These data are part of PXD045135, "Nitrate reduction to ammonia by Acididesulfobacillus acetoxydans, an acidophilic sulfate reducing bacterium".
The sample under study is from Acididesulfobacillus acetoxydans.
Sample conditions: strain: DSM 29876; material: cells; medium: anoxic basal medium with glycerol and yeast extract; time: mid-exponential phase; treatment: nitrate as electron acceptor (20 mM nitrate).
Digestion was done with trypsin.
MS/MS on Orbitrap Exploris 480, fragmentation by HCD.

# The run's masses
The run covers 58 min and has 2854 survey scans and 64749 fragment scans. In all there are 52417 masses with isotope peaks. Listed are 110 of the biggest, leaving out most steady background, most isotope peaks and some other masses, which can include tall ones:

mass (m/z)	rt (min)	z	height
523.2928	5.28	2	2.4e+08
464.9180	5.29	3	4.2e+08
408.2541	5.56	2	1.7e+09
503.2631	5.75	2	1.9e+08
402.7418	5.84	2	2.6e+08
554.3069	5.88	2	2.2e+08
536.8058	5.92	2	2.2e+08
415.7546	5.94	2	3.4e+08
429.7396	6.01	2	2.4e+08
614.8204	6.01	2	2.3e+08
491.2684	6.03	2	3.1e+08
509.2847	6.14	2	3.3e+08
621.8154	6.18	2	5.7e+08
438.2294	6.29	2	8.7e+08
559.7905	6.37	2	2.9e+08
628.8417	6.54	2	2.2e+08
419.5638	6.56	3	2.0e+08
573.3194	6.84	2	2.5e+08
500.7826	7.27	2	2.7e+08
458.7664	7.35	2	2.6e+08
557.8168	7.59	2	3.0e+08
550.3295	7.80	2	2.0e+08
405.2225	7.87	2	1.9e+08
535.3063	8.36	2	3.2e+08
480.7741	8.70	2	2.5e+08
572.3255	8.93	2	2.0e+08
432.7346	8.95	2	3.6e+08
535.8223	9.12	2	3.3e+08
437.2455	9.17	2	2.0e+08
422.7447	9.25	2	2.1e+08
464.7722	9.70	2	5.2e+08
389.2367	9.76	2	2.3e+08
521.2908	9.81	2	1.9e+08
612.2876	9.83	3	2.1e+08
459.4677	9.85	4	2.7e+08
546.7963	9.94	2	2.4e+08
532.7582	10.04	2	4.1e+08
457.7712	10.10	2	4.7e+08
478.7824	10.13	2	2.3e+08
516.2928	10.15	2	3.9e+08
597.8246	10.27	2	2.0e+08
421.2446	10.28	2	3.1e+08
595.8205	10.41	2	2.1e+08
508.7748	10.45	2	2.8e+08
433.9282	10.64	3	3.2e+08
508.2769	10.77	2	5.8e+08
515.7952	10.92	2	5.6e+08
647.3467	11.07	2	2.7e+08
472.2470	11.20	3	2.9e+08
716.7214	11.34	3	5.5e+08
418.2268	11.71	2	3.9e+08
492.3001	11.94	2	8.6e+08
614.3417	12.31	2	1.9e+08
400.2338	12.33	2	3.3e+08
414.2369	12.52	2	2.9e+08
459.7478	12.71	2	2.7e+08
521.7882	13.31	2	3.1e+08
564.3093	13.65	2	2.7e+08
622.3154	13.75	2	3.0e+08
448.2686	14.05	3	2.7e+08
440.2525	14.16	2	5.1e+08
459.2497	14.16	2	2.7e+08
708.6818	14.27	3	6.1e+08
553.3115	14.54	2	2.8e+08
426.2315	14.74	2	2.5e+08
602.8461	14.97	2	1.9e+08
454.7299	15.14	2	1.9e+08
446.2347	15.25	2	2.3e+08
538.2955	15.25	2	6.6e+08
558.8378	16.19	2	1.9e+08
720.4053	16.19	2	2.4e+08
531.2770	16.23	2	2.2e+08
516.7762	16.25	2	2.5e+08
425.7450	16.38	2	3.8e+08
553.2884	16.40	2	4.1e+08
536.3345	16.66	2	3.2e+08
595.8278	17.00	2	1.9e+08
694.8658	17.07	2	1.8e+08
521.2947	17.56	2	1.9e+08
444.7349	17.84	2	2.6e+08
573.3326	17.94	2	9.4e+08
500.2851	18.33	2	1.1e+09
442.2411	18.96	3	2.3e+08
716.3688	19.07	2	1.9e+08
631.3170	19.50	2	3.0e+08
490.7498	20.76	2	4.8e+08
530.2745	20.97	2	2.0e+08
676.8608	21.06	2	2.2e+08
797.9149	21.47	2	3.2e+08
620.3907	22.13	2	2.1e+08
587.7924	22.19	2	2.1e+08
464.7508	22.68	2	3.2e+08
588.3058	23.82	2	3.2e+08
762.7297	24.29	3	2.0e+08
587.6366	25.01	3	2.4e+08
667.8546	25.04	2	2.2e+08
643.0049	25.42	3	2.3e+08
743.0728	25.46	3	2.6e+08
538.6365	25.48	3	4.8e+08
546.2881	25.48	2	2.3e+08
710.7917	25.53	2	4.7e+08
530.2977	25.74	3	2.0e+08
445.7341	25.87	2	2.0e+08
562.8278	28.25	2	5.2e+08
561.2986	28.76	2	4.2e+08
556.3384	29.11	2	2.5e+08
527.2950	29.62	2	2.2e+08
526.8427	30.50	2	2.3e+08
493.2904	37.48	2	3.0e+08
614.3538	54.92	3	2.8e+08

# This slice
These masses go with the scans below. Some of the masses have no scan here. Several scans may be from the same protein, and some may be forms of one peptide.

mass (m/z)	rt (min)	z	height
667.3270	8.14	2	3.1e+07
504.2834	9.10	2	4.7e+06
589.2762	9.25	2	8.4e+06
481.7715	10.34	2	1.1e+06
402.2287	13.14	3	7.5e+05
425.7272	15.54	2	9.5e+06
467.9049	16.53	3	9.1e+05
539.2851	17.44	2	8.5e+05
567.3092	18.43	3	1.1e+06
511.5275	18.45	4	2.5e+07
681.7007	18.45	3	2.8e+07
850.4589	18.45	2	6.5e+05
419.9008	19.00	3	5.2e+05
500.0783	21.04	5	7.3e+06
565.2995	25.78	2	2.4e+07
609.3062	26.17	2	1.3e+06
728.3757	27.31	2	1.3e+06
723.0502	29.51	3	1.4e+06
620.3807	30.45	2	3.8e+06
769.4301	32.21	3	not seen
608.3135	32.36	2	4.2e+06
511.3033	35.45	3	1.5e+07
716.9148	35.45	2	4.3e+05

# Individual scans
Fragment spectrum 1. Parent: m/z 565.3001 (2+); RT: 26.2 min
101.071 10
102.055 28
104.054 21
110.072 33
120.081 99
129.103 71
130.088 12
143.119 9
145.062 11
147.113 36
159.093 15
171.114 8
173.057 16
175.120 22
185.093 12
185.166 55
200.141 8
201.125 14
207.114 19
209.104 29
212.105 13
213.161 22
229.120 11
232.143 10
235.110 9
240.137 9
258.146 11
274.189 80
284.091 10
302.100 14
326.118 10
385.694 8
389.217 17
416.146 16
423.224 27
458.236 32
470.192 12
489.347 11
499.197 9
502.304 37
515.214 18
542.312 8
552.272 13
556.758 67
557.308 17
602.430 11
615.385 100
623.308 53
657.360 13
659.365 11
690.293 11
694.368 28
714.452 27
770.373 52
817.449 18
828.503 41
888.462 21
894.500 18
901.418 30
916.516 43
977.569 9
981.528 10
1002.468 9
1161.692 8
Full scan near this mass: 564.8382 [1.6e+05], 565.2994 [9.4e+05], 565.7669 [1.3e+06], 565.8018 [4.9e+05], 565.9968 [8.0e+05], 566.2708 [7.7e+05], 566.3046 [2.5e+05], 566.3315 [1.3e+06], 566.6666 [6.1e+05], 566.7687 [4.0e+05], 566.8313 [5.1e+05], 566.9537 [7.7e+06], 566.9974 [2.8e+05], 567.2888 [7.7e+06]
Top candidate: DGENVLLDVR
Match confidence: 99%
Not ruled out: n/a
From: ABC transporter (DEACI_2835, A0A8S0WGT0)
Matched peaks:
mz,ion
102.055,imm. E
145.062,a2
173.057,b2
175.120,y1
274.189,y2
284.091,b3-H2O
302.100,b3
389.217,y3
416.146,b4
502.304,y4
515.214,b5
615.385,y5
714.452,y6
828.503,y7
Probable second peptide in the scan: QTMFAEFEK (2+, m/z 565.77): y1 147.113, y3 423.224, y4 552.272, y5 623.308, y6 770.373, y7 901.418, y8 1002.468

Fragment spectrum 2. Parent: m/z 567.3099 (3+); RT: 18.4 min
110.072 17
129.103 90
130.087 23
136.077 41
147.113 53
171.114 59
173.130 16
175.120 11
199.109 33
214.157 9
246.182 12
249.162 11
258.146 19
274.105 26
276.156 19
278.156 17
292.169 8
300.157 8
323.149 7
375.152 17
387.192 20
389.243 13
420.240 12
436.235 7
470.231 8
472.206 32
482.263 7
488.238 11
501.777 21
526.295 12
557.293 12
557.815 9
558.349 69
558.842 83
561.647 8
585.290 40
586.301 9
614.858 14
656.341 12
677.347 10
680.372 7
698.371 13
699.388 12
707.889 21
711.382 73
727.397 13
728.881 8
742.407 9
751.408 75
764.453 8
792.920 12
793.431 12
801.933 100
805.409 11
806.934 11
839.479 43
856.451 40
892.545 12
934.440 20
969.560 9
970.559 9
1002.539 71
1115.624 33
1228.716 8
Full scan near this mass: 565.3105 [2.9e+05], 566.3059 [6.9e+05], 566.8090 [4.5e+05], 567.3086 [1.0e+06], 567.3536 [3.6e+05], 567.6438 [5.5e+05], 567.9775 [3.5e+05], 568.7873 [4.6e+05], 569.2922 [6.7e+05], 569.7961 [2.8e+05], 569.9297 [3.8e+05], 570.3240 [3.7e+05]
Top candidate: PTSGEIIYKGQHLEK
Match confidence: 99%
Not ruled out: n/a
From: ABC transporter (DEACI_2835, A0A8S0WGT0)
Matched peaks:
mz,ion
110.072,imm. H
129.103,y1-H2O
130.087,y1-NH3
136.077,imm. Y
147.113,y1
171.114,a2
199.109,b2
258.146,a3
274.105,internal SGE
276.156,y2
292.169,internal YK
300.157,internal GEI
323.149,internal GQH
375.152,internal TSGE
387.192,internal SGEI
389.243,y3
420.240,y7++
436.235,internal GQHL
472.206,b5
501.777,y8++
526.295,y4
557.293,a6
585.290,b6
614.858,y10++
656.341,b12++
680.372,b7-H2O
698.371,b7
707.889,y12++
711.382,y6
742.407,y13-H2O++
751.408,y13++
792.920,y14-H2O++
801.933,y14++
839.479,y7
1002.539,y8
1115.624,y9
1228.716,y10

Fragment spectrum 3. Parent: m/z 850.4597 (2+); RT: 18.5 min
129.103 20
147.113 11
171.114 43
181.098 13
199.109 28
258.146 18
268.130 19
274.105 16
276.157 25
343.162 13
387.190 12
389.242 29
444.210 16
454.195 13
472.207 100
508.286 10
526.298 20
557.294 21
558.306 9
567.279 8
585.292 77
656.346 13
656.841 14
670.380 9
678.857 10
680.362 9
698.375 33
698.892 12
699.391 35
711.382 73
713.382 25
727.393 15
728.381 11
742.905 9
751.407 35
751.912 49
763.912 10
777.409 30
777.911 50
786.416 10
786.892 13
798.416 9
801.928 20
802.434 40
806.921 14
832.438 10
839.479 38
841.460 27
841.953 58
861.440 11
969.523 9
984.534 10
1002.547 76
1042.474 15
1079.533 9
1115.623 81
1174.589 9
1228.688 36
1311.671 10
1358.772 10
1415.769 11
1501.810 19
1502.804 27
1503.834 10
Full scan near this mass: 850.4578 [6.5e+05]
The same neutral mass as scan 2, at another charge and at about the same time. Recurring here: that scan's y3, y4, y6, y7, y8, y9, y13++ and y14++.
Top candidate: PTSGEIIYKGQHLEK
Match confidence: 99%
Not ruled out: n/a
From: ABC transporter (DEACI_2835, A0A8S0WGT0)
Matched peaks:
mz,ion
129.103,y1-H2O
147.113,y1
171.114,a2
181.098,b2-H2O
199.109,b2
258.146,a3
268.130,b3-H2O
274.105,internal SGE
276.157,y2
343.162,b4
387.190,internal SGEI
389.242,y3
444.210,a5
454.195,b5-H2O
472.207,b5
508.286,y4-H2O
526.298,y4
557.294,a6
567.279,b6-H2O
585.292,b6
656.346,b12++
670.380,y11-H2O++
680.362,b7-H2O
698.375,b7
698.892,y12-H2O++
711.382,y6
751.407,y13++
751.912,y13++ iso1
777.409,b14++
777.911,b14++ iso1
801.928,y14++
839.479,y7
841.460,parent-H2O++
841.953,parent-NH3++
861.440,b8
984.534,y8-H2O
1002.547,y8
1115.623,y9
1311.671,b12
1501.810,y13
1502.804,y13 iso1

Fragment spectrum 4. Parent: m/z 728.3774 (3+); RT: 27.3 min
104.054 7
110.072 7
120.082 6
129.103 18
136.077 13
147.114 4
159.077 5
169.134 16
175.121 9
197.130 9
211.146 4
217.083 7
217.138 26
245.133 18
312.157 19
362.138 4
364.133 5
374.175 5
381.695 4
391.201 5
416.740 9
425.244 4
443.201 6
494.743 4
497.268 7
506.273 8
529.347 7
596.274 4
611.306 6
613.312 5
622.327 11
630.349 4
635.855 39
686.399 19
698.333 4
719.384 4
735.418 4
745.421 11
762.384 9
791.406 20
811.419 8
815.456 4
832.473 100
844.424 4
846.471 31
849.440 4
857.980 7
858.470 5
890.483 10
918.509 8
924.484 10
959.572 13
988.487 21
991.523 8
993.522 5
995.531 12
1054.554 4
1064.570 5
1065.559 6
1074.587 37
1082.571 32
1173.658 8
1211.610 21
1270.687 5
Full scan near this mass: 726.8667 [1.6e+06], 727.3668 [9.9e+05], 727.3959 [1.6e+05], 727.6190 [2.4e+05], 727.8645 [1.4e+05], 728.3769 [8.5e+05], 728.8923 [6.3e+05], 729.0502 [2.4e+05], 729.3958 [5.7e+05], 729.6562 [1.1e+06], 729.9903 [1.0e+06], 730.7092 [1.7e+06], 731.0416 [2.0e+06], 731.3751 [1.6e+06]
Top candidate: HPYTQALLSAIPEPQVSGM(ox)K
Match confidence: 90%
Not ruled out: n/a
From: ABC transporter (DEACI_2835, A0A8S0WGT0)
Matched peaks:
mz,ion
104.054,imm. M
110.072,imm. H
129.103,y1-H2O
136.077,imm. Y
147.114,y1
381.695,y7++
494.743,y9++
497.268,b9-H2O++
506.273,b9++
698.333,b6
762.384,y7
811.419,b7
924.484,b8
988.487,y9
993.522,b9-H2O
1064.570,b10-H2O
1065.559,b10-NH3
1082.571,b10
Probable second peptide in the scan: MLESYPIYINGR (2+, m/z 728.38): y1 175.121, b2 245.133, b3 374.175, y6 735.418, y7 832.473, y10 1211.610

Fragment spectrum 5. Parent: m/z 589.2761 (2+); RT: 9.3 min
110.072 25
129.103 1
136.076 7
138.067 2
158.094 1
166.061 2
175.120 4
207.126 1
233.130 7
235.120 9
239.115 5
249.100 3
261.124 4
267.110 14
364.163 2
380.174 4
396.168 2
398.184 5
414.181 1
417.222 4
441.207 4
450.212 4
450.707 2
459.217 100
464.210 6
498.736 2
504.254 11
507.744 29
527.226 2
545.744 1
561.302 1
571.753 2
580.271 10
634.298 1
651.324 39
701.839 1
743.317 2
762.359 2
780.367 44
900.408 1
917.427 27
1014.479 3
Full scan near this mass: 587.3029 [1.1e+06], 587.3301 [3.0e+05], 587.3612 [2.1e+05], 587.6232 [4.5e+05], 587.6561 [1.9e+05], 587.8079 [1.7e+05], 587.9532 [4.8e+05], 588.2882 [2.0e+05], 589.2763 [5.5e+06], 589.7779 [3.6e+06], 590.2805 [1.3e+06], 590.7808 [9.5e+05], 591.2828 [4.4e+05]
Top candidate: YPHEFSGGQR
Match confidence: 99%
Not ruled out: n/a
From: ABC transporter (DEACI_2835, A0A8S0WGT0)
Matched peaks:
mz,ion
110.072,imm. H
136.076,imm. Y
158.094,y1-NH3
175.120,y1
207.126,internal PH-CO
233.130,a2
235.120,internal PH
239.115,internal HE-CO
249.100,internal HE-H2O
261.124,b2
267.110,internal HE
364.163,internal PHE
380.174,b3-H2O
396.168,internal HEF-H2O
398.184,b3
414.181,internal HEF
417.222,y4
450.212,y8-H2O++
450.707,y8-NH3++
459.217,y8++
498.736,y9-H2O++
504.254,y5
507.744,y9++
527.226,b4
580.271,parent-H2O++
634.298,y6-NH3
651.324,y6
743.317,b6-H2O
762.359,y7-H2O
780.367,y7
900.408,y8-NH3
917.427,y8
1014.479,y9

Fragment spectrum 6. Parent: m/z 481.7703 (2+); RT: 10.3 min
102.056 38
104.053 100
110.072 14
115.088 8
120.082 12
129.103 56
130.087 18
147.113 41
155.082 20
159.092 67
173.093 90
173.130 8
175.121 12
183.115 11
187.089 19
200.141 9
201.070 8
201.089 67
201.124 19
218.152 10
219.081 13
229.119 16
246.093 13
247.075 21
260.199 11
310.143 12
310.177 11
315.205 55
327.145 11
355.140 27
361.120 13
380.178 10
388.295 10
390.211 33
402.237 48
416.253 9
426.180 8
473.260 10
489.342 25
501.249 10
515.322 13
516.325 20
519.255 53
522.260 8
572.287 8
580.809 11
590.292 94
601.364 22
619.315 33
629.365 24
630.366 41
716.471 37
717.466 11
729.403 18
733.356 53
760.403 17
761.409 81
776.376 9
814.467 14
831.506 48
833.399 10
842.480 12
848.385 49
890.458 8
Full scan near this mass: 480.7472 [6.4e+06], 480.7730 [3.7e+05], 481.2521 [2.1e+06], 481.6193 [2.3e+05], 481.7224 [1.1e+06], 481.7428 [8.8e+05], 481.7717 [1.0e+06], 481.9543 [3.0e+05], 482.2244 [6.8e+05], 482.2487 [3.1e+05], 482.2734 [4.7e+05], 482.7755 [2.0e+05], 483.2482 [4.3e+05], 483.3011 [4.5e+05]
Top candidate: MDNLTKLK
Match confidence: 90%
Not ruled out: n/a
From: Multi-copper enzyme maturation ABC-type transport system permease component-like protein (DEACI_2041, A0A8S0XYJ0)
Matched peaks:
mz,ion
104.053,imm. M
129.103,y1-H2O
130.087,y1-NH3
147.113,y1
219.081,a2
247.075,b2
260.199,y2
361.120,b3
388.295,y3
416.253,y7++
473.260,parent-NH3++
489.342,y4
716.471,y6
814.467,y7-NH3
831.506,y7
Probable second peptide in the scan: EGWAETNR (2+, m/z 481.72): y1 175.121, y3 390.211, y4 519.255, y5 590.292, y6 776.376, y7 833.399

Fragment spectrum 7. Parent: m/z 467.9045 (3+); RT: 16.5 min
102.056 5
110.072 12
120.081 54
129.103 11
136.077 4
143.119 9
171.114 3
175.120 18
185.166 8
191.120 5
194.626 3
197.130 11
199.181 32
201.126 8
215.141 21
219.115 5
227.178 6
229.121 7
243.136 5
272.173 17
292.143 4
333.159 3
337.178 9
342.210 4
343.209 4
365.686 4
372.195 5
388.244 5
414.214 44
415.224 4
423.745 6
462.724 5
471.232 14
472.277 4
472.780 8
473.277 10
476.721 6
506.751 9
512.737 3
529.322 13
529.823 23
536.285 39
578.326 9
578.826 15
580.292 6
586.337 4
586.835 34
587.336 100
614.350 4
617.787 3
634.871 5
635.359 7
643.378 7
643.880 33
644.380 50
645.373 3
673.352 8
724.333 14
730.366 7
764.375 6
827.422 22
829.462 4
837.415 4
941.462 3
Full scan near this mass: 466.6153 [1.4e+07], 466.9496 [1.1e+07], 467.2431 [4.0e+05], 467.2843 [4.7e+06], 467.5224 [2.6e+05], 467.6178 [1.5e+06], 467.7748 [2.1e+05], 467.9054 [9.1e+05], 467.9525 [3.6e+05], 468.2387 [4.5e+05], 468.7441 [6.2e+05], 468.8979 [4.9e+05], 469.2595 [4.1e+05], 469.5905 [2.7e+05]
Top candidate: ELFANPGHPYTR
Match confidence: 99%
Not ruled out: n/a
From: ABC transporter (DEACI_1385, A0A8S0XWI3)
Matched peaks:
mz,ion
102.056,a1
110.072,imm. H
120.081,imm. F
136.077,imm. Y
175.120,y1
215.141,a2
243.136,b2
292.143,internal PGH
333.159,internal FAN
337.178,y5++
365.686,y6++
372.195,b3-H2O
414.214,y7++
462.724,y8-NH3++
471.232,y8++
506.751,y9++
536.285,y4
580.292,y10++
673.352,y5
730.366,y6
827.422,y7
941.462,y8

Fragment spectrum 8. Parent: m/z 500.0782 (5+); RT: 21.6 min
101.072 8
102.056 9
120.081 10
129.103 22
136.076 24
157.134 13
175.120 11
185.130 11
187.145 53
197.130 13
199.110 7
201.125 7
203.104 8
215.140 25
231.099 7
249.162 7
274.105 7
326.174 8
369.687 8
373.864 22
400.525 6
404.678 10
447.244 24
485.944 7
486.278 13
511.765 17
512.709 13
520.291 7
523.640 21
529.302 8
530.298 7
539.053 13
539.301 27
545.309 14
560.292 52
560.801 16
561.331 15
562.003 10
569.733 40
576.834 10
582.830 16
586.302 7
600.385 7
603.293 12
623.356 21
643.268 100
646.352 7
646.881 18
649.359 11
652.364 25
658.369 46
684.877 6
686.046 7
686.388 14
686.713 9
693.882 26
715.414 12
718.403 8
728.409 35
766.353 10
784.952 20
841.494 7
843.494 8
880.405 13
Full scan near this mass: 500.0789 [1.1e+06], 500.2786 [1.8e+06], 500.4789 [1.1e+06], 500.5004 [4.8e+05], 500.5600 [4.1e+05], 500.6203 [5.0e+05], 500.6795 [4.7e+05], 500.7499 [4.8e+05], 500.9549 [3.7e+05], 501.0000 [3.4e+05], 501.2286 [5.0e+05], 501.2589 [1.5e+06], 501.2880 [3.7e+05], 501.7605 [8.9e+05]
Top candidate: LTEPTSGEIIYKGQHLEKLSPR
Match confidence: 99%
Not ruled out: n/a
From: ABC transporter (DEACI_2835, A0A8S0WGT0)
Matched peaks:
mz,ion
101.072,imm. Q
102.056,imm. E
136.076,imm. Y
175.120,y1
187.145,a2
197.130,b2-H2O
215.140,b2
274.105,internal SGE
326.174,b3-H2O
485.944,y12+++
523.640,y13+++
545.309,y9-H2O++
561.331,y14+++
582.830,y10++
600.385,y5
623.356,y16+++
646.881,y11++
652.364,y17+++
686.046,y18+++
718.403,y19+++
728.409,y12++
784.952,y13++
841.494,y14++

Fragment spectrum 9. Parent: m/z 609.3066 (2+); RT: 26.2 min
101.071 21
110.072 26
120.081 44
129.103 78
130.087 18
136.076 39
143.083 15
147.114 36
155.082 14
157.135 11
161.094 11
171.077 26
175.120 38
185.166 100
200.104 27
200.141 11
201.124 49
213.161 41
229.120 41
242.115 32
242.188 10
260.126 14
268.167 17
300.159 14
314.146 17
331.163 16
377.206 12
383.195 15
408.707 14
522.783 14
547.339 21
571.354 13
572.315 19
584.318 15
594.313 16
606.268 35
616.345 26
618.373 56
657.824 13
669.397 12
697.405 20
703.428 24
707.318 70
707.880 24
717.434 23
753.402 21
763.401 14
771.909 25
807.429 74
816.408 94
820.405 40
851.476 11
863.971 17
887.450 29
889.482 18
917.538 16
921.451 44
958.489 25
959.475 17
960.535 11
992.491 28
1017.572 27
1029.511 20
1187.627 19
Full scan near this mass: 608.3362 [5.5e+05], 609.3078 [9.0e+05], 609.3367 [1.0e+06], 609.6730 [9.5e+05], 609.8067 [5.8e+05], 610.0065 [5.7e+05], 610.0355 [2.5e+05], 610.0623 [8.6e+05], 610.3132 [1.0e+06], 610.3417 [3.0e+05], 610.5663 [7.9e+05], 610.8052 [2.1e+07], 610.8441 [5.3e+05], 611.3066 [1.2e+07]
Top candidate: STAAAPSYFFR
Match confidence: 99%
Not ruled out: n/a
From: Anthranilate synthase (DEACI_2586, A0A8S0XC57)
Matched peaks:
mz,ion
120.081,imm. F
136.076,imm. Y
161.094,a2
171.077,b2-H2O
175.120,y1
242.115,b3-H2O
260.126,b3
331.163,b4
408.707,y6++
816.408,y6
887.450,y7
958.489,y8
1029.511,y9

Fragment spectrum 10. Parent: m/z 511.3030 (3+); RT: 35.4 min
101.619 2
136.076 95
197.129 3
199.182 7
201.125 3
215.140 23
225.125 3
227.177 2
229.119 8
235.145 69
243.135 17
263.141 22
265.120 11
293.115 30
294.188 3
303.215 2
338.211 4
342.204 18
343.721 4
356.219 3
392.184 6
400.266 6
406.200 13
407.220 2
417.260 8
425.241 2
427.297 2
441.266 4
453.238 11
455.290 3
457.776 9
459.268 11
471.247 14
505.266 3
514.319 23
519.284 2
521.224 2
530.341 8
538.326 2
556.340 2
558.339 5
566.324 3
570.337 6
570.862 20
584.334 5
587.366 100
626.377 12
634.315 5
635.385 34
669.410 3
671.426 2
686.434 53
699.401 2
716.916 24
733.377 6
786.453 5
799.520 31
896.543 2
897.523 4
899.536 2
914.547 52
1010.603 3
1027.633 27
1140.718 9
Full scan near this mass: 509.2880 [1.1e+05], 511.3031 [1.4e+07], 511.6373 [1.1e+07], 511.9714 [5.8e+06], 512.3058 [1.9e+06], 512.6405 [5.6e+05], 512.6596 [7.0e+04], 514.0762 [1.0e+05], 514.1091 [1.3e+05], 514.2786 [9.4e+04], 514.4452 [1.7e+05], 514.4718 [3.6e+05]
Top candidate: VYELLDLVGLNRK
Match confidence: 99%
Not ruled out: n/a
From: ABC transporter (DEACI_2835, A0A8S0WGT0)
Matched peaks:
mz,ion
136.076,imm. Y
199.182,internal LL-CO
201.125,internal LD-CO
215.140,internal EL-CO
225.125,internal EL-H2O
227.177,internal LL
229.119,internal LD
235.145,a2
243.135,internal EL
263.141,b2
265.120,internal YE-CO
293.115,internal YE
294.188,y5++
303.215,y2
338.211,internal ELL-H2O
342.204,internal LLD
343.721,y6++
356.219,internal ELL
392.184,b3
400.266,y7++
406.200,internal YEL
417.260,y3
455.290,internal LLDL
457.776,y8++
471.247,internal ELLD
505.266,b4
514.319,y9++
519.284,internal YELL
530.341,y4
570.337,y5-NH3
570.862,y10++
587.366,y5
626.377,y11-H2O++
635.385,y11++
669.410,y6-NH3
686.434,y6
716.916,y12++
733.377,b6
799.520,y7
896.543,y8-H2O
897.523,y8-NH3
914.547,y8
1010.603,y9-NH3
1027.633,y9
1140.718,y10

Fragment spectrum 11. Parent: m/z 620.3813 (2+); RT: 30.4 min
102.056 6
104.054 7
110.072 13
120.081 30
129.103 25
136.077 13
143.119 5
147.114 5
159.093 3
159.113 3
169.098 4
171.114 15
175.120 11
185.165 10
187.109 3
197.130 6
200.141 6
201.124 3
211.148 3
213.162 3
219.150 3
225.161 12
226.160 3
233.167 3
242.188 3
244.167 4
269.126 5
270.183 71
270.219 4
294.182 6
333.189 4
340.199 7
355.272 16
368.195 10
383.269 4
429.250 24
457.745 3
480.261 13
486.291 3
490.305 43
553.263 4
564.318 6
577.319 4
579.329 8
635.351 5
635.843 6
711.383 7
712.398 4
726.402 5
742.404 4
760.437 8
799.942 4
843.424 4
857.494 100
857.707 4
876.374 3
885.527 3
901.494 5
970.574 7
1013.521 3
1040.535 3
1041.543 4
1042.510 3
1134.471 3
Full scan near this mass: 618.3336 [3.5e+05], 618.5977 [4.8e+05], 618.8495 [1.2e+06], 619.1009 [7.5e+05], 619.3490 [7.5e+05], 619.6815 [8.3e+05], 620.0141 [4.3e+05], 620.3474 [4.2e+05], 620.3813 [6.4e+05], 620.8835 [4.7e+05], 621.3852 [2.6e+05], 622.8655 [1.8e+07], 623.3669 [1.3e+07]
Top candidate: LGVIPGNVPVFK
Match confidence: 99%
Not ruled out: n/a
From: ABC transporter (DEACI_1385, A0A8S0XWI3)
Matched peaks:
mz,ion
120.081,imm. F
129.103,y1-H2O
143.119,a2
147.114,y1
171.114,b2
185.165,internal VI-CO
197.130,internal VP
213.162,internal VI
242.188,a3
269.126,internal PGN
270.183,b3
294.182,y2
355.272,a4
368.195,internal PGNV
383.269,b4
429.250,y8++
490.305,y4
564.318,internal PGNVPV
760.437,y7
857.494,y8
970.574,y9

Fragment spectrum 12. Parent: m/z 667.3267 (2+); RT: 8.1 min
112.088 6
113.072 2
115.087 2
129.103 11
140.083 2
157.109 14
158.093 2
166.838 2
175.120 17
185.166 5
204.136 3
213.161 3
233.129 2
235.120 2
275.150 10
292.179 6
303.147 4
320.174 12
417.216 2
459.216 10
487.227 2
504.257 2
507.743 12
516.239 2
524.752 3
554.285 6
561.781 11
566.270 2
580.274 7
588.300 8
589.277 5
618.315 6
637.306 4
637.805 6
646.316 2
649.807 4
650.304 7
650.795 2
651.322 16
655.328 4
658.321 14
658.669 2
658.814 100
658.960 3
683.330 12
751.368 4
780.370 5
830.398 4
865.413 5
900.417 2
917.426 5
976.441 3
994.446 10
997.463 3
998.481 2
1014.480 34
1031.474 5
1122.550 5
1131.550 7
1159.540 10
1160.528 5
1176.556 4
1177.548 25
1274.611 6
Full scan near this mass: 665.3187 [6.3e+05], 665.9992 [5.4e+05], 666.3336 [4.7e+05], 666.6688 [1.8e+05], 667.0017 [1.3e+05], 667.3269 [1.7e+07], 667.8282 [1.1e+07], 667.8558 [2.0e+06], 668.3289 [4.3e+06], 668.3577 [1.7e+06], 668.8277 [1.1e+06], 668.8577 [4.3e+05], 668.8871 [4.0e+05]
Compared with scan 5, this peptide measures about 156.10 Da heavier. Shared peaks include that scan's y1, y4, y5, y6, y7, y9 and y9++. Shifted by that mass: that scan's b3 to 554.285 (b4 here), b4 to 683.330 (b5 here).
Top candidate: RYPHEFSGGQR
Match confidence: 99%
Not ruled out: n/a
From: ABC transporter (DEACI_2835, A0A8S0WGT0)
Matched peaks:
mz,ion
112.088,imm. R-NH3
157.109,y1-H2O
158.093,y1-NH3
175.120,y1
235.120,internal PH
292.179,a2
303.147,b2-NH3
320.174,b2
417.216,y4
459.216,b7++
487.227,y5-NH3
504.257,y5
507.743,y9++
516.239,b9++
554.285,b4
580.274,b10++
589.277,y10++
651.322,y6
658.321,parent-H2O++
658.814,parent-NH3++
683.330,b5
780.370,y7
830.398,b6
900.417,b7-NH3
917.426,b7
997.463,y9-NH3
1014.480,y9
1031.474,b9
1159.540,b10
1160.528,y10-NH3
1177.548,y10
Probable second peptide in the scan: VLKENYPESAGK (2+, m/z 667.86): y2 204.136, b2 213.161, y6 588.300, y7 751.368, y8 865.413, y9 994.446, y10 1122.550

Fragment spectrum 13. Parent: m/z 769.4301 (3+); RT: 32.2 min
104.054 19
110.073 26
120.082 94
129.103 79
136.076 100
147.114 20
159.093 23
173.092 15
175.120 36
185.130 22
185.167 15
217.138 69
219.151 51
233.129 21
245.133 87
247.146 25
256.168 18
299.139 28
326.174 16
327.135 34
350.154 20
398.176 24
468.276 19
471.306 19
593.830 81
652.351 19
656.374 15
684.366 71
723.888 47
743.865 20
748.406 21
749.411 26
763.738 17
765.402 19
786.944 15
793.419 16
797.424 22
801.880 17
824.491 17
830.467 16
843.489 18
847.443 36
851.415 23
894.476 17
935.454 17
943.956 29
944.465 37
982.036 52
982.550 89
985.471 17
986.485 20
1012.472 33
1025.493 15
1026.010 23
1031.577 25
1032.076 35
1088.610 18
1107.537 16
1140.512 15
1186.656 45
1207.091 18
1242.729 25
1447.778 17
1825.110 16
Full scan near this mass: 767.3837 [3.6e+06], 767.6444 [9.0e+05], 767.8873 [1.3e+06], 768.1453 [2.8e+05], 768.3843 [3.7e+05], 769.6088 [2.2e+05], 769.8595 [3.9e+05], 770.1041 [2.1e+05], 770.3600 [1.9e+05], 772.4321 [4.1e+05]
Top candidate: MLVYDIISEPIKIHHLAEGK
Match confidence: 60%
Not ruled out: n/a
From: ABC transporter (DEACI_2835, A0A8S0WGT0), if the peptide is right
Matched peaks:
mz,ion
104.054,imm. M
110.073,imm. H
129.103,y1-H2O
136.076,imm. Y
147.114,y1
217.138,a2
245.133,b2
749.411,b13-H2O++
763.738,parent-NH3+++
830.467,b7-H2O
982.036,y17++
1031.577,y18++
1032.076,y18++ iso1
1242.729,y11

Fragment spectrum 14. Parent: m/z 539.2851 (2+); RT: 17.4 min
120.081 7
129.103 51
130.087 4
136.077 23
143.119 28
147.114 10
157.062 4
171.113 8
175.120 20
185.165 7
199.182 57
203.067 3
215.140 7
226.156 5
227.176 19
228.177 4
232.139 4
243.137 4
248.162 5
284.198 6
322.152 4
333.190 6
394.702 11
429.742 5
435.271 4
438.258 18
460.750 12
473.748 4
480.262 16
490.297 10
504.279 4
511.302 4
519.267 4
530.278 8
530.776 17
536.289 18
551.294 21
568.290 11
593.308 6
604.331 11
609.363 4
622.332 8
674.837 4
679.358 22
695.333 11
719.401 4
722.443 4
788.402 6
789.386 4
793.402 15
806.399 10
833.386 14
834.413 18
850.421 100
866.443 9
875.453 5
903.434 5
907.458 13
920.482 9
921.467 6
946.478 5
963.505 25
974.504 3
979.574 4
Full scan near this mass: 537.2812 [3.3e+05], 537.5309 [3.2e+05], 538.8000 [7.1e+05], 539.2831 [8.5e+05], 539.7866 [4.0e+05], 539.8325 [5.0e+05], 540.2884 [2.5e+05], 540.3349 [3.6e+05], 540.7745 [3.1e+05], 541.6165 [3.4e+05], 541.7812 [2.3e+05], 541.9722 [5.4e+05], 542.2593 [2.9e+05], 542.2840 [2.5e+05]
Top candidate: SDRFHFLR
Match confidence: 90%
Not ruled out: n/a
From: Multi-copper enzyme maturation ABC-type transport system permease component-like protein (DEACI_2041, A0A8S0XYJ0)
Matched peaks:
mz,ion
120.081,imm. F
175.120,y1
203.067,b2
322.152,b5++
429.742,y6-NH3++
435.271,y3
438.258,y6++
530.278,parent-H2O++
530.776,parent-NH3++
719.401,y5
Probable second peptide in the scan: ILGNGAAFTGR (2+, m/z 538.80): b2 227.176, y2 232.139, b3 284.198, y3 333.190, y4 480.262, y5 551.294, y6 622.332, y7 679.358, y8 793.402, y9 850.421, y10 963.505

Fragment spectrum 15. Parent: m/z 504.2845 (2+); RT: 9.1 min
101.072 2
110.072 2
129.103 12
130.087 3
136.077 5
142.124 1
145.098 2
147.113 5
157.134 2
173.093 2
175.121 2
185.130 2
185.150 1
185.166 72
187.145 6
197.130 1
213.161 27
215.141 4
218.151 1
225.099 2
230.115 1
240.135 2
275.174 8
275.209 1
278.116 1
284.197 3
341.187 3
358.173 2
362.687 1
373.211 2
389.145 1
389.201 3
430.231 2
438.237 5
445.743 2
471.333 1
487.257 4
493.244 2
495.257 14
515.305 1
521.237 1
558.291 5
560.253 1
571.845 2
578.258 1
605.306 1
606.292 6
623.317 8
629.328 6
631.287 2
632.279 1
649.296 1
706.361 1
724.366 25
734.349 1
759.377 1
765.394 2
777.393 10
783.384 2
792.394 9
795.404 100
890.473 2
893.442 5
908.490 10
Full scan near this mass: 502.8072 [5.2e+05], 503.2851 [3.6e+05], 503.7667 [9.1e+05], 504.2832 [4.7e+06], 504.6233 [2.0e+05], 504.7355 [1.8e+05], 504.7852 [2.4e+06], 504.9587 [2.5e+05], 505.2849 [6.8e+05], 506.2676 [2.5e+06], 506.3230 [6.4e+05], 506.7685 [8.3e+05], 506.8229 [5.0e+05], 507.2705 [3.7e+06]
Top candidate: VIATQGYGAK
Match confidence: 99%
Not ruled out: n/a
From: threonine ammonia-lyase (DEACI_0163, A0A8S0XUL3)
Matched peaks:
mz,ion
101.072,imm. Q
129.103,y1-H2O
130.087,y1-NH3
136.077,imm. Y
145.098,internal AT-CO
147.113,y1
157.134,internal IA-CO
173.093,internal AT
185.130,internal IA
185.166,a2
213.161,b2
218.151,y2
230.115,internal TQ
275.174,y3
278.116,internal GYG
284.197,b3
358.173,internal ATQG
362.687,y7++
389.201,y8-H2O++
438.237,y4
445.743,y9-H2O++
495.257,y5
606.292,y6-NH3
623.317,y6
706.361,y7-H2O
724.366,y7
777.393,y8-H2O
795.404,y8
890.473,y9-H2O
908.490,y9
Probable second peptide in the scan: ITYAAGGPEK (2+, m/z 503.77): b2 215.141, y3 373.211, y4 430.231, y5 487.257, y6 558.291, y7 629.328, y8 792.394, y9 893.442

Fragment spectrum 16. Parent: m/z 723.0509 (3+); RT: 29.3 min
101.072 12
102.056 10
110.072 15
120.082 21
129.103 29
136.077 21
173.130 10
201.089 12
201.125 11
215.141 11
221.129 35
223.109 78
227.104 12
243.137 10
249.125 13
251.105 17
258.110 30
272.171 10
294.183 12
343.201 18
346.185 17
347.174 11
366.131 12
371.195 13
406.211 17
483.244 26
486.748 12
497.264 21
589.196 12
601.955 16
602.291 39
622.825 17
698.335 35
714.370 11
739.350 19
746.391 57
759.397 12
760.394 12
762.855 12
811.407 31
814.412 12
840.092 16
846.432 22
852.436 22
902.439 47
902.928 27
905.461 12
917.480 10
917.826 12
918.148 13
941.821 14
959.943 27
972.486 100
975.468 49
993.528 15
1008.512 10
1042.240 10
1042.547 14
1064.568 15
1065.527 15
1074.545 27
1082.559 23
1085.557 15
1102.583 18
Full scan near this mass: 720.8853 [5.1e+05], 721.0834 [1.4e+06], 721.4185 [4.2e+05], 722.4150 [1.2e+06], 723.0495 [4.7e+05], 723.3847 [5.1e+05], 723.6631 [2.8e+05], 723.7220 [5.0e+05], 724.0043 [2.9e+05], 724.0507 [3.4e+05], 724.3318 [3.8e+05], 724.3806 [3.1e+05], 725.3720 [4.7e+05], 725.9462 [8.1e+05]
Compared with scan 4, this peptide measures about 15.98 Da lighter. Recurring here: scan 4's b6, b7 and b10. Shifted by that mass, divided by the ion's charge: that scan's y7 to 746.391, y9 to 972.486, y9++ to 486.748.
Top candidate: HPYTQALLSAIPEPQVSGMK
Match confidence: 90%
Not ruled out: n/a
From: ABC transporter (DEACI_2835, A0A8S0WGT0)
Matched peaks:
mz,ion
101.072,imm. Q
102.056,imm. E
110.072,imm. H
129.103,y1-H2O
136.077,imm. Y
406.211,b7++
486.748,y9++
497.264,b9-H2O++
698.335,b6
746.391,y7
811.407,b7
972.486,y9
993.528,b9-H2O
1064.568,b10-H2O
1065.527,b10-NH3
1082.559,b10
1085.557,y10

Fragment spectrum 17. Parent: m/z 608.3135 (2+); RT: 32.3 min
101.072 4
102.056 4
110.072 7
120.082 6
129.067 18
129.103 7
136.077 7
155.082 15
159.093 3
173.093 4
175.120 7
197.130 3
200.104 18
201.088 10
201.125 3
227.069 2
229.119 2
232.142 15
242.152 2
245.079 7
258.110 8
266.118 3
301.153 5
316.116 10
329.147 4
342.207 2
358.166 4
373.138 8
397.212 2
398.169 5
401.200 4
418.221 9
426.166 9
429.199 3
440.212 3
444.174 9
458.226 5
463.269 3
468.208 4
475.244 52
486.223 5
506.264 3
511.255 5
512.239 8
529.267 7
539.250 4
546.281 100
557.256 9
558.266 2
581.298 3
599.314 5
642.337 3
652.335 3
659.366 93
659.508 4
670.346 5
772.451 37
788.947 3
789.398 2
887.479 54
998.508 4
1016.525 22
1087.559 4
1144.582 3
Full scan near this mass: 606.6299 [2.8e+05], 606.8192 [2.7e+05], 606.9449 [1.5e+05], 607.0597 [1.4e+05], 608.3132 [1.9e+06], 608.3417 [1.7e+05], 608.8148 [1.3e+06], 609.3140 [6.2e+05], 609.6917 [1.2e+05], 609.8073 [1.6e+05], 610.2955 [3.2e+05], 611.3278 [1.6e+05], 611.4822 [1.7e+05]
Top candidate: AGAEDLLAGWGR
Match confidence: 99%
Not ruled out: n/a
From: Anthranilate synthase (DEACI_2586, A0A8S0XC57)
Matched peaks:
mz,ion
101.072,a2
102.056,imm. E
129.067,b2
159.093,imm. W
173.093,internal AE-CO
175.120,y1
200.104,b3
201.088,internal AE
201.125,internal DL-CO
227.069,internal ED-H2O
229.119,internal DL
232.142,y2
242.152,internal LAG
245.079,internal ED
258.110,internal GAE
301.153,a4
316.116,internal AED
329.147,b4
342.207,internal DLL
358.166,internal EDL
373.138,internal GAED
401.200,y3-NH3
418.221,y3
426.166,b5-H2O
429.199,internal AEDL
444.174,b5
475.244,y4
529.267,a6
539.250,b6-H2O
546.281,y5
557.256,b6
642.337,y6-NH3
652.335,b7-H2O
659.366,y6
670.346,b7
772.451,y7
887.479,y8
998.508,y9-H2O
1016.525,y9
1087.559,y10
1144.582,y11

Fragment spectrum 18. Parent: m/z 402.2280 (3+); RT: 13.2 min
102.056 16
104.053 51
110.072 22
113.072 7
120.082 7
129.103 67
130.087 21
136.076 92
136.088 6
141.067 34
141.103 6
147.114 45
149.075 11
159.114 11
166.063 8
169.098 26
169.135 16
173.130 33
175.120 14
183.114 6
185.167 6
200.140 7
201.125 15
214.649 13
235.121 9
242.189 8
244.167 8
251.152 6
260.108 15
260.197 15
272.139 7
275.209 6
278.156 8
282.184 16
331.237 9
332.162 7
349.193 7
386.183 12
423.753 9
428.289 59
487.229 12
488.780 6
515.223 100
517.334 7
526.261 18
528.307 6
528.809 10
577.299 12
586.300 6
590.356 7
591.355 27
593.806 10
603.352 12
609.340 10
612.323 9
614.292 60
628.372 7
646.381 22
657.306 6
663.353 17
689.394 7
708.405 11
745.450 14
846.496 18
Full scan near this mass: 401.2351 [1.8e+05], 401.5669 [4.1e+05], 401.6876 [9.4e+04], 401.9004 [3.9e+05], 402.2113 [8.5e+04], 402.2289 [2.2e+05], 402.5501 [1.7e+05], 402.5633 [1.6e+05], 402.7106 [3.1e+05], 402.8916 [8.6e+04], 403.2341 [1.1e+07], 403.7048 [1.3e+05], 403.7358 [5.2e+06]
Top candidate: MQVTVEEIKK
Match confidence: 99%
Not ruled out: n/a
From: threonine ammonia-lyase (DEACI_0163, A0A8S0XUL3)
Matched peaks:
mz,ion
102.056,imm. E
104.053,imm. M
129.103,y1-H2O
130.087,y1-NH3
147.114,y1
260.108,b2
275.209,y2
423.753,y7++
517.334,y4
528.307,y9-H2O++
628.372,y5-H2O
646.381,y5
745.450,y6
846.496,y7

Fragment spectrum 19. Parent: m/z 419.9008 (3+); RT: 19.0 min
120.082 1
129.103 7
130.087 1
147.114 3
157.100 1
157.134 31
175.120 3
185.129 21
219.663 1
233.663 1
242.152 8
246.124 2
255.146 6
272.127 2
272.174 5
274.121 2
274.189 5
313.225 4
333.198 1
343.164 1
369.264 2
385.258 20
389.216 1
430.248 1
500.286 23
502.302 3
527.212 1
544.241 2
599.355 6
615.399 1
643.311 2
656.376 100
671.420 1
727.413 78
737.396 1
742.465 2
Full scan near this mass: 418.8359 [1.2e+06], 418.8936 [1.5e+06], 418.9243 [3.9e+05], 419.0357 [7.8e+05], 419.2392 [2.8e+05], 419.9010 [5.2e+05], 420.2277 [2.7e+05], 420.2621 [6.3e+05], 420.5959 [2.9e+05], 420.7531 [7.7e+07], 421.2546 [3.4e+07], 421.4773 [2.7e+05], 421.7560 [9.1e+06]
Against scan 1, this peptide measures about 128.09 Da heavier. Shared peaks include that scan's y1, y2, y3 and y4. Moved by the same mass: scan 1's b4 to 544.241 (b5 here), b5 to 643.311 (b6 here).
Top candidate: KDGENVLLDVR
Match confidence: 90%
Not ruled out: n/a
From: ABC transporter (DEACI_2835, A0A8S0WGT0)
Matched peaks:
mz,ion
175.120,y1
274.189,y2
389.216,y3
502.302,y4
527.212,b5-NH3
544.241,b5
643.311,b6

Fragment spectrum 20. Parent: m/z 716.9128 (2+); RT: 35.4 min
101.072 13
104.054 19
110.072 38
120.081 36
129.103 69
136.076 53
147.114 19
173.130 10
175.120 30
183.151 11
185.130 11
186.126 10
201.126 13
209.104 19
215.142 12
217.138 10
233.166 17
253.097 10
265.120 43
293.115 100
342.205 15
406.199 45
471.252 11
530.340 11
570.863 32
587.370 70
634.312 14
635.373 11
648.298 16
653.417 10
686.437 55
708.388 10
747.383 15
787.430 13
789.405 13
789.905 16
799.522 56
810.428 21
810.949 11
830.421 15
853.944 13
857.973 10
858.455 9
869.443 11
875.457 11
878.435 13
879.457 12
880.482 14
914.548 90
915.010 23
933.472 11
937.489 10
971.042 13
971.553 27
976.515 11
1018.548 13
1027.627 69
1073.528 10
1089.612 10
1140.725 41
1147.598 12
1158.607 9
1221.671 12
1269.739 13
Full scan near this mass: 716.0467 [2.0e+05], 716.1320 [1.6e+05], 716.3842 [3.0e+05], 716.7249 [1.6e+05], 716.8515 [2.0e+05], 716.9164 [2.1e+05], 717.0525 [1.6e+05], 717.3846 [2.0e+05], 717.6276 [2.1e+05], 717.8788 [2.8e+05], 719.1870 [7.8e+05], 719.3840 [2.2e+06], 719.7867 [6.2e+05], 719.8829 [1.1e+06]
Against scan 10, this peptide measures about 99.08 Da lighter. The two peak together, so the shorter may have broken off the longer in the ion source. The peaks in common include scan 10's y5, y6, y7, y8, y9, y10, y10++ and y11++. Moved by the same mass: scan 10's b3 to 293.115 (b2 here), b4 to 406.199 (b3 here), b6 to 634.312 (b5 here).
Top candidate: YELLDLVGLNRK
Match confidence: 99%
Not ruled out: n/a
From: ABC transporter (DEACI_2835, A0A8S0WGT0)
Matched peaks:
mz,ion
129.103,y1-H2O
136.076,imm. Y
147.114,y1
265.120,a2
293.115,b2
342.205,internal LLD
406.199,b3
530.340,y4
570.863,y10++
587.370,y5
634.312,b5
635.373,y11++
686.437,y6
708.388,parent-NH3++
747.383,b6
799.522,y7
914.548,y8
1027.627,y9
1140.725,y10
1269.739,y11

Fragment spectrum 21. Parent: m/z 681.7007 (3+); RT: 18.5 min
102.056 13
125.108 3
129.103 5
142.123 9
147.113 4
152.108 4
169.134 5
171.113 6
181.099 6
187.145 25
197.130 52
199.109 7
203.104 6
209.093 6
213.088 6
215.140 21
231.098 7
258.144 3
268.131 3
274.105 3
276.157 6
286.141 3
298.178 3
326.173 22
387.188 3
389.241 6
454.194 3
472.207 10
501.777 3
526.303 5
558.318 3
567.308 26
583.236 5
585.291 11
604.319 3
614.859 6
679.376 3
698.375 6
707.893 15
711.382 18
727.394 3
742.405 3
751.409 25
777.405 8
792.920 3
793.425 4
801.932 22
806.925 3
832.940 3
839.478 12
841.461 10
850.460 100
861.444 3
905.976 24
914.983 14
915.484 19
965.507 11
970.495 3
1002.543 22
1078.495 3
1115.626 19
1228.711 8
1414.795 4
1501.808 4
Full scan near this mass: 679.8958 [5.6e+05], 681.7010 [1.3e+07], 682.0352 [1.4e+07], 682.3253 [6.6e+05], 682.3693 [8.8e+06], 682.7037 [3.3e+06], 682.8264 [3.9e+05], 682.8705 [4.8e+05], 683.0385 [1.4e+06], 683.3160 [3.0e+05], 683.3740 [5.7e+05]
Compared with scan 2, the neutral mass is about 343.17 Da heavier. The two peak together, so the shorter may have broken off the longer in the ion source. Recurring here: that scan's y8, y8++, y9, y10, y10++, y12++, y13++ and y14++.
Top candidate: LTEPTSGEIIYKGQHLEK
Match confidence: 99%
Not ruled out: n/a
From: ABC transporter (DEACI_2835, A0A8S0WGT0)
Matched peaks:
mz,ion
102.056,imm. E
129.103,y1-H2O
147.113,y1
171.113,internal PT-CO
181.099,internal PT-H2O
187.145,a2
197.130,b2-H2O
199.109,internal PT
203.104,internal TE-CO
213.088,internal TE-H2O
215.140,b2
231.098,internal TE
258.144,y2-H2O
268.131,internal PTS-H2O
274.105,internal SGE
276.157,y2
286.141,internal PTS
326.173,b3-H2O
387.188,internal SGEI
389.241,y3
472.207,internal PTSGE
501.777,y8++
526.303,y4
558.318,y9++
567.308,y15+++
585.291,internal PTSGEI
614.859,y10++
679.376,y11++
707.893,y12++
711.382,y6
742.405,y13-H2O++
751.409,y13++
792.920,y14-H2O++
793.425,y14-NH3++
801.932,y14++
839.478,y7
841.461,y15-H2O++
850.460,y15++
905.976,y16-H2O++
914.983,y16++
915.484,y16++ iso1
965.507,y17++
1002.543,y8
1115.626,y9
1228.711,y10
1501.808,y13

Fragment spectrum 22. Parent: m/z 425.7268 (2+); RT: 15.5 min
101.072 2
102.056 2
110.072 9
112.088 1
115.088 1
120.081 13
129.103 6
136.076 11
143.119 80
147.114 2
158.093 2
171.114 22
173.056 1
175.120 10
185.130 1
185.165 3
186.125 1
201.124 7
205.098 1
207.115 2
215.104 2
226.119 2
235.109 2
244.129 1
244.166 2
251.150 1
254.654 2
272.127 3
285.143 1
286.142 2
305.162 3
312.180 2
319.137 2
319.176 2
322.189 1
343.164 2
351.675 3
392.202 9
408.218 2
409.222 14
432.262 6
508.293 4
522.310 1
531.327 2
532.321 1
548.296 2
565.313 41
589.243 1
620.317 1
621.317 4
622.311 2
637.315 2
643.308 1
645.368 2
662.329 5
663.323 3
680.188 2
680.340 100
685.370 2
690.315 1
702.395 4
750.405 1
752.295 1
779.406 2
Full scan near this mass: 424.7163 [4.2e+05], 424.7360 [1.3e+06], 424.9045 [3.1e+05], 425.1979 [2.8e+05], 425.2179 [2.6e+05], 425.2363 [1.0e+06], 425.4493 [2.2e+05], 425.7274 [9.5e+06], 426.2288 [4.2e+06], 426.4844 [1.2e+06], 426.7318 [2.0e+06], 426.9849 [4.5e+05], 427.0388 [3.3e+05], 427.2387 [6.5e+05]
Top candidate: AVDGVSFR
Match confidence: 99%
Not ruled out: n/a
From: ABC transporter (DEACI_2835, A0A8S0WGT0)
Matched peaks:
mz,ion
112.088,imm. R-NH3
120.081,imm. F
143.119,a2
158.093,y1-NH3
171.114,b2
173.056,internal DG
175.120,y1
207.115,internal SF-CO
215.104,internal VD
226.119,internal GVS-H2O
235.109,internal SF
244.129,internal GVS
272.127,internal VDG
286.142,b3
305.162,y2-NH3
322.189,y2
343.164,b4
409.222,y3
508.293,y4
565.313,y5
662.329,y6-H2O
680.340,y6
779.406,y7
Probable second peptide in the scan: FGNVLGSR (2+, m/z 425.24): b2 205.098, y3 319.176, y4 432.262, y5 531.327, y6 645.368, y7 702.395

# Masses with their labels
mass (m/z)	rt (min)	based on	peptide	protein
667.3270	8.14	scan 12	RYPHEFSGGQR	ABC transporter (A0A8S0WGT0)
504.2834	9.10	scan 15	VIATQGYGAK	threonine ammonia-lyase (A0A8S0XUL3)
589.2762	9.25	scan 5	YPHEFSGGQR	ABC transporter (A0A8S0WGT0)
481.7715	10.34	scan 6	MDNLTKLK	Multi-copper enzyme maturation ABC-type transport system permease component-like protein (A0A8S0XYJ0)
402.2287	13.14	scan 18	MQVTVEEIKK	threonine ammonia-lyase (A0A8S0XUL3)
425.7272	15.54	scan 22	AVDGVSFR	ABC transporter (A0A8S0WGT0)
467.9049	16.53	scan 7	ELFANPGHPYTR	ABC transporter (A0A8S0XWI3)
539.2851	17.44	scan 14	SDRFHFLR	Multi-copper enzyme maturation ABC-type transport system permease component-like protein (A0A8S0XYJ0)
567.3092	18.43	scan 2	PTSGEIIYKGQHLEK	ABC transporter (A0A8S0WGT0)
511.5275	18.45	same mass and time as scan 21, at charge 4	LTEPTSGEIIYKGQHLEK	ABC transporter (A0A8S0WGT0)
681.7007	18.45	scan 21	LTEPTSGEIIYKGQHLEK	ABC transporter (A0A8S0WGT0)
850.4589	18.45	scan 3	PTSGEIIYKGQHLEK	ABC transporter (A0A8S0WGT0)
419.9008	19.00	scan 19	KDGENVLLDVR	ABC transporter (A0A8S0WGT0)
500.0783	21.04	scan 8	LTEPTSGEIIYKGQHLEKLSPR	ABC transporter (A0A8S0WGT0)
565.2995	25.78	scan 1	DGENVLLDVR	ABC transporter (A0A8S0WGT0)
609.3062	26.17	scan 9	STAAAPSYFFR	Anthranilate synthase (A0A8S0XC57)
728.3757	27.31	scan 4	HPYTQALLSAIPEPQVSGM(ox)K	ABC transporter (A0A8S0WGT0)
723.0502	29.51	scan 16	HPYTQALLSAIPEPQVSGMK	ABC transporter (A0A8S0WGT0)
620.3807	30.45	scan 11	LGVIPGNVPVFK	ABC transporter (A0A8S0XWI3)
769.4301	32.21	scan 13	MLVYDIISEPIKIHHLAEGK (uncertain)	ABC transporter (A0A8S0WGT0), if the peptide is right
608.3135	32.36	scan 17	AGAEDLLAGWGR	Anthranilate synthase (A0A8S0XC57)
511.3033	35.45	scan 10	VYELLDLVGLNRK	ABC transporter (A0A8S0WGT0)
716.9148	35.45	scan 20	YELLDLVGLNRK	ABC transporter (A0A8S0WGT0)

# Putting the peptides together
- Scans 1, 2, 3, 4, 5, 8, 10, 12, 16, 19, 20, 21 and 22: 11 peptides of ABC transporter (DEACI_2835, A0A8S0WGT0). These scans cover residues 15-25, 47-54, 81-102, 151-163, 167-177 and 265-284 of its 339 residues. Scan 13 may belong here too.
- Scans 6 and 14: 2 peptides of Multi-copper enzyme maturation ABC-type transport system permease component-like protein (DEACI_2041, A0A8S0XYJ0). These scans cover residues 1-16 of its 206 residues.
- Scans 7 and 11: 2 peptides of ABC transporter (DEACI_1385, A0A8S0XWI3). These scans cover residues 243-254 and 270-281 of its 338 residues.
- Scans 9 and 17: 2 peptides of Anthranilate synthase (DEACI_2586, A0A8S0XC57). These scans cover residues 167-177 and 202-213 of its 602 residues.
- Scans 15 and 18: 2 peptides of threonine ammonia-lyase (DEACI_0163, A0A8S0XUL3). These scans cover residues 1-10 and 108-117 of its 402 residues.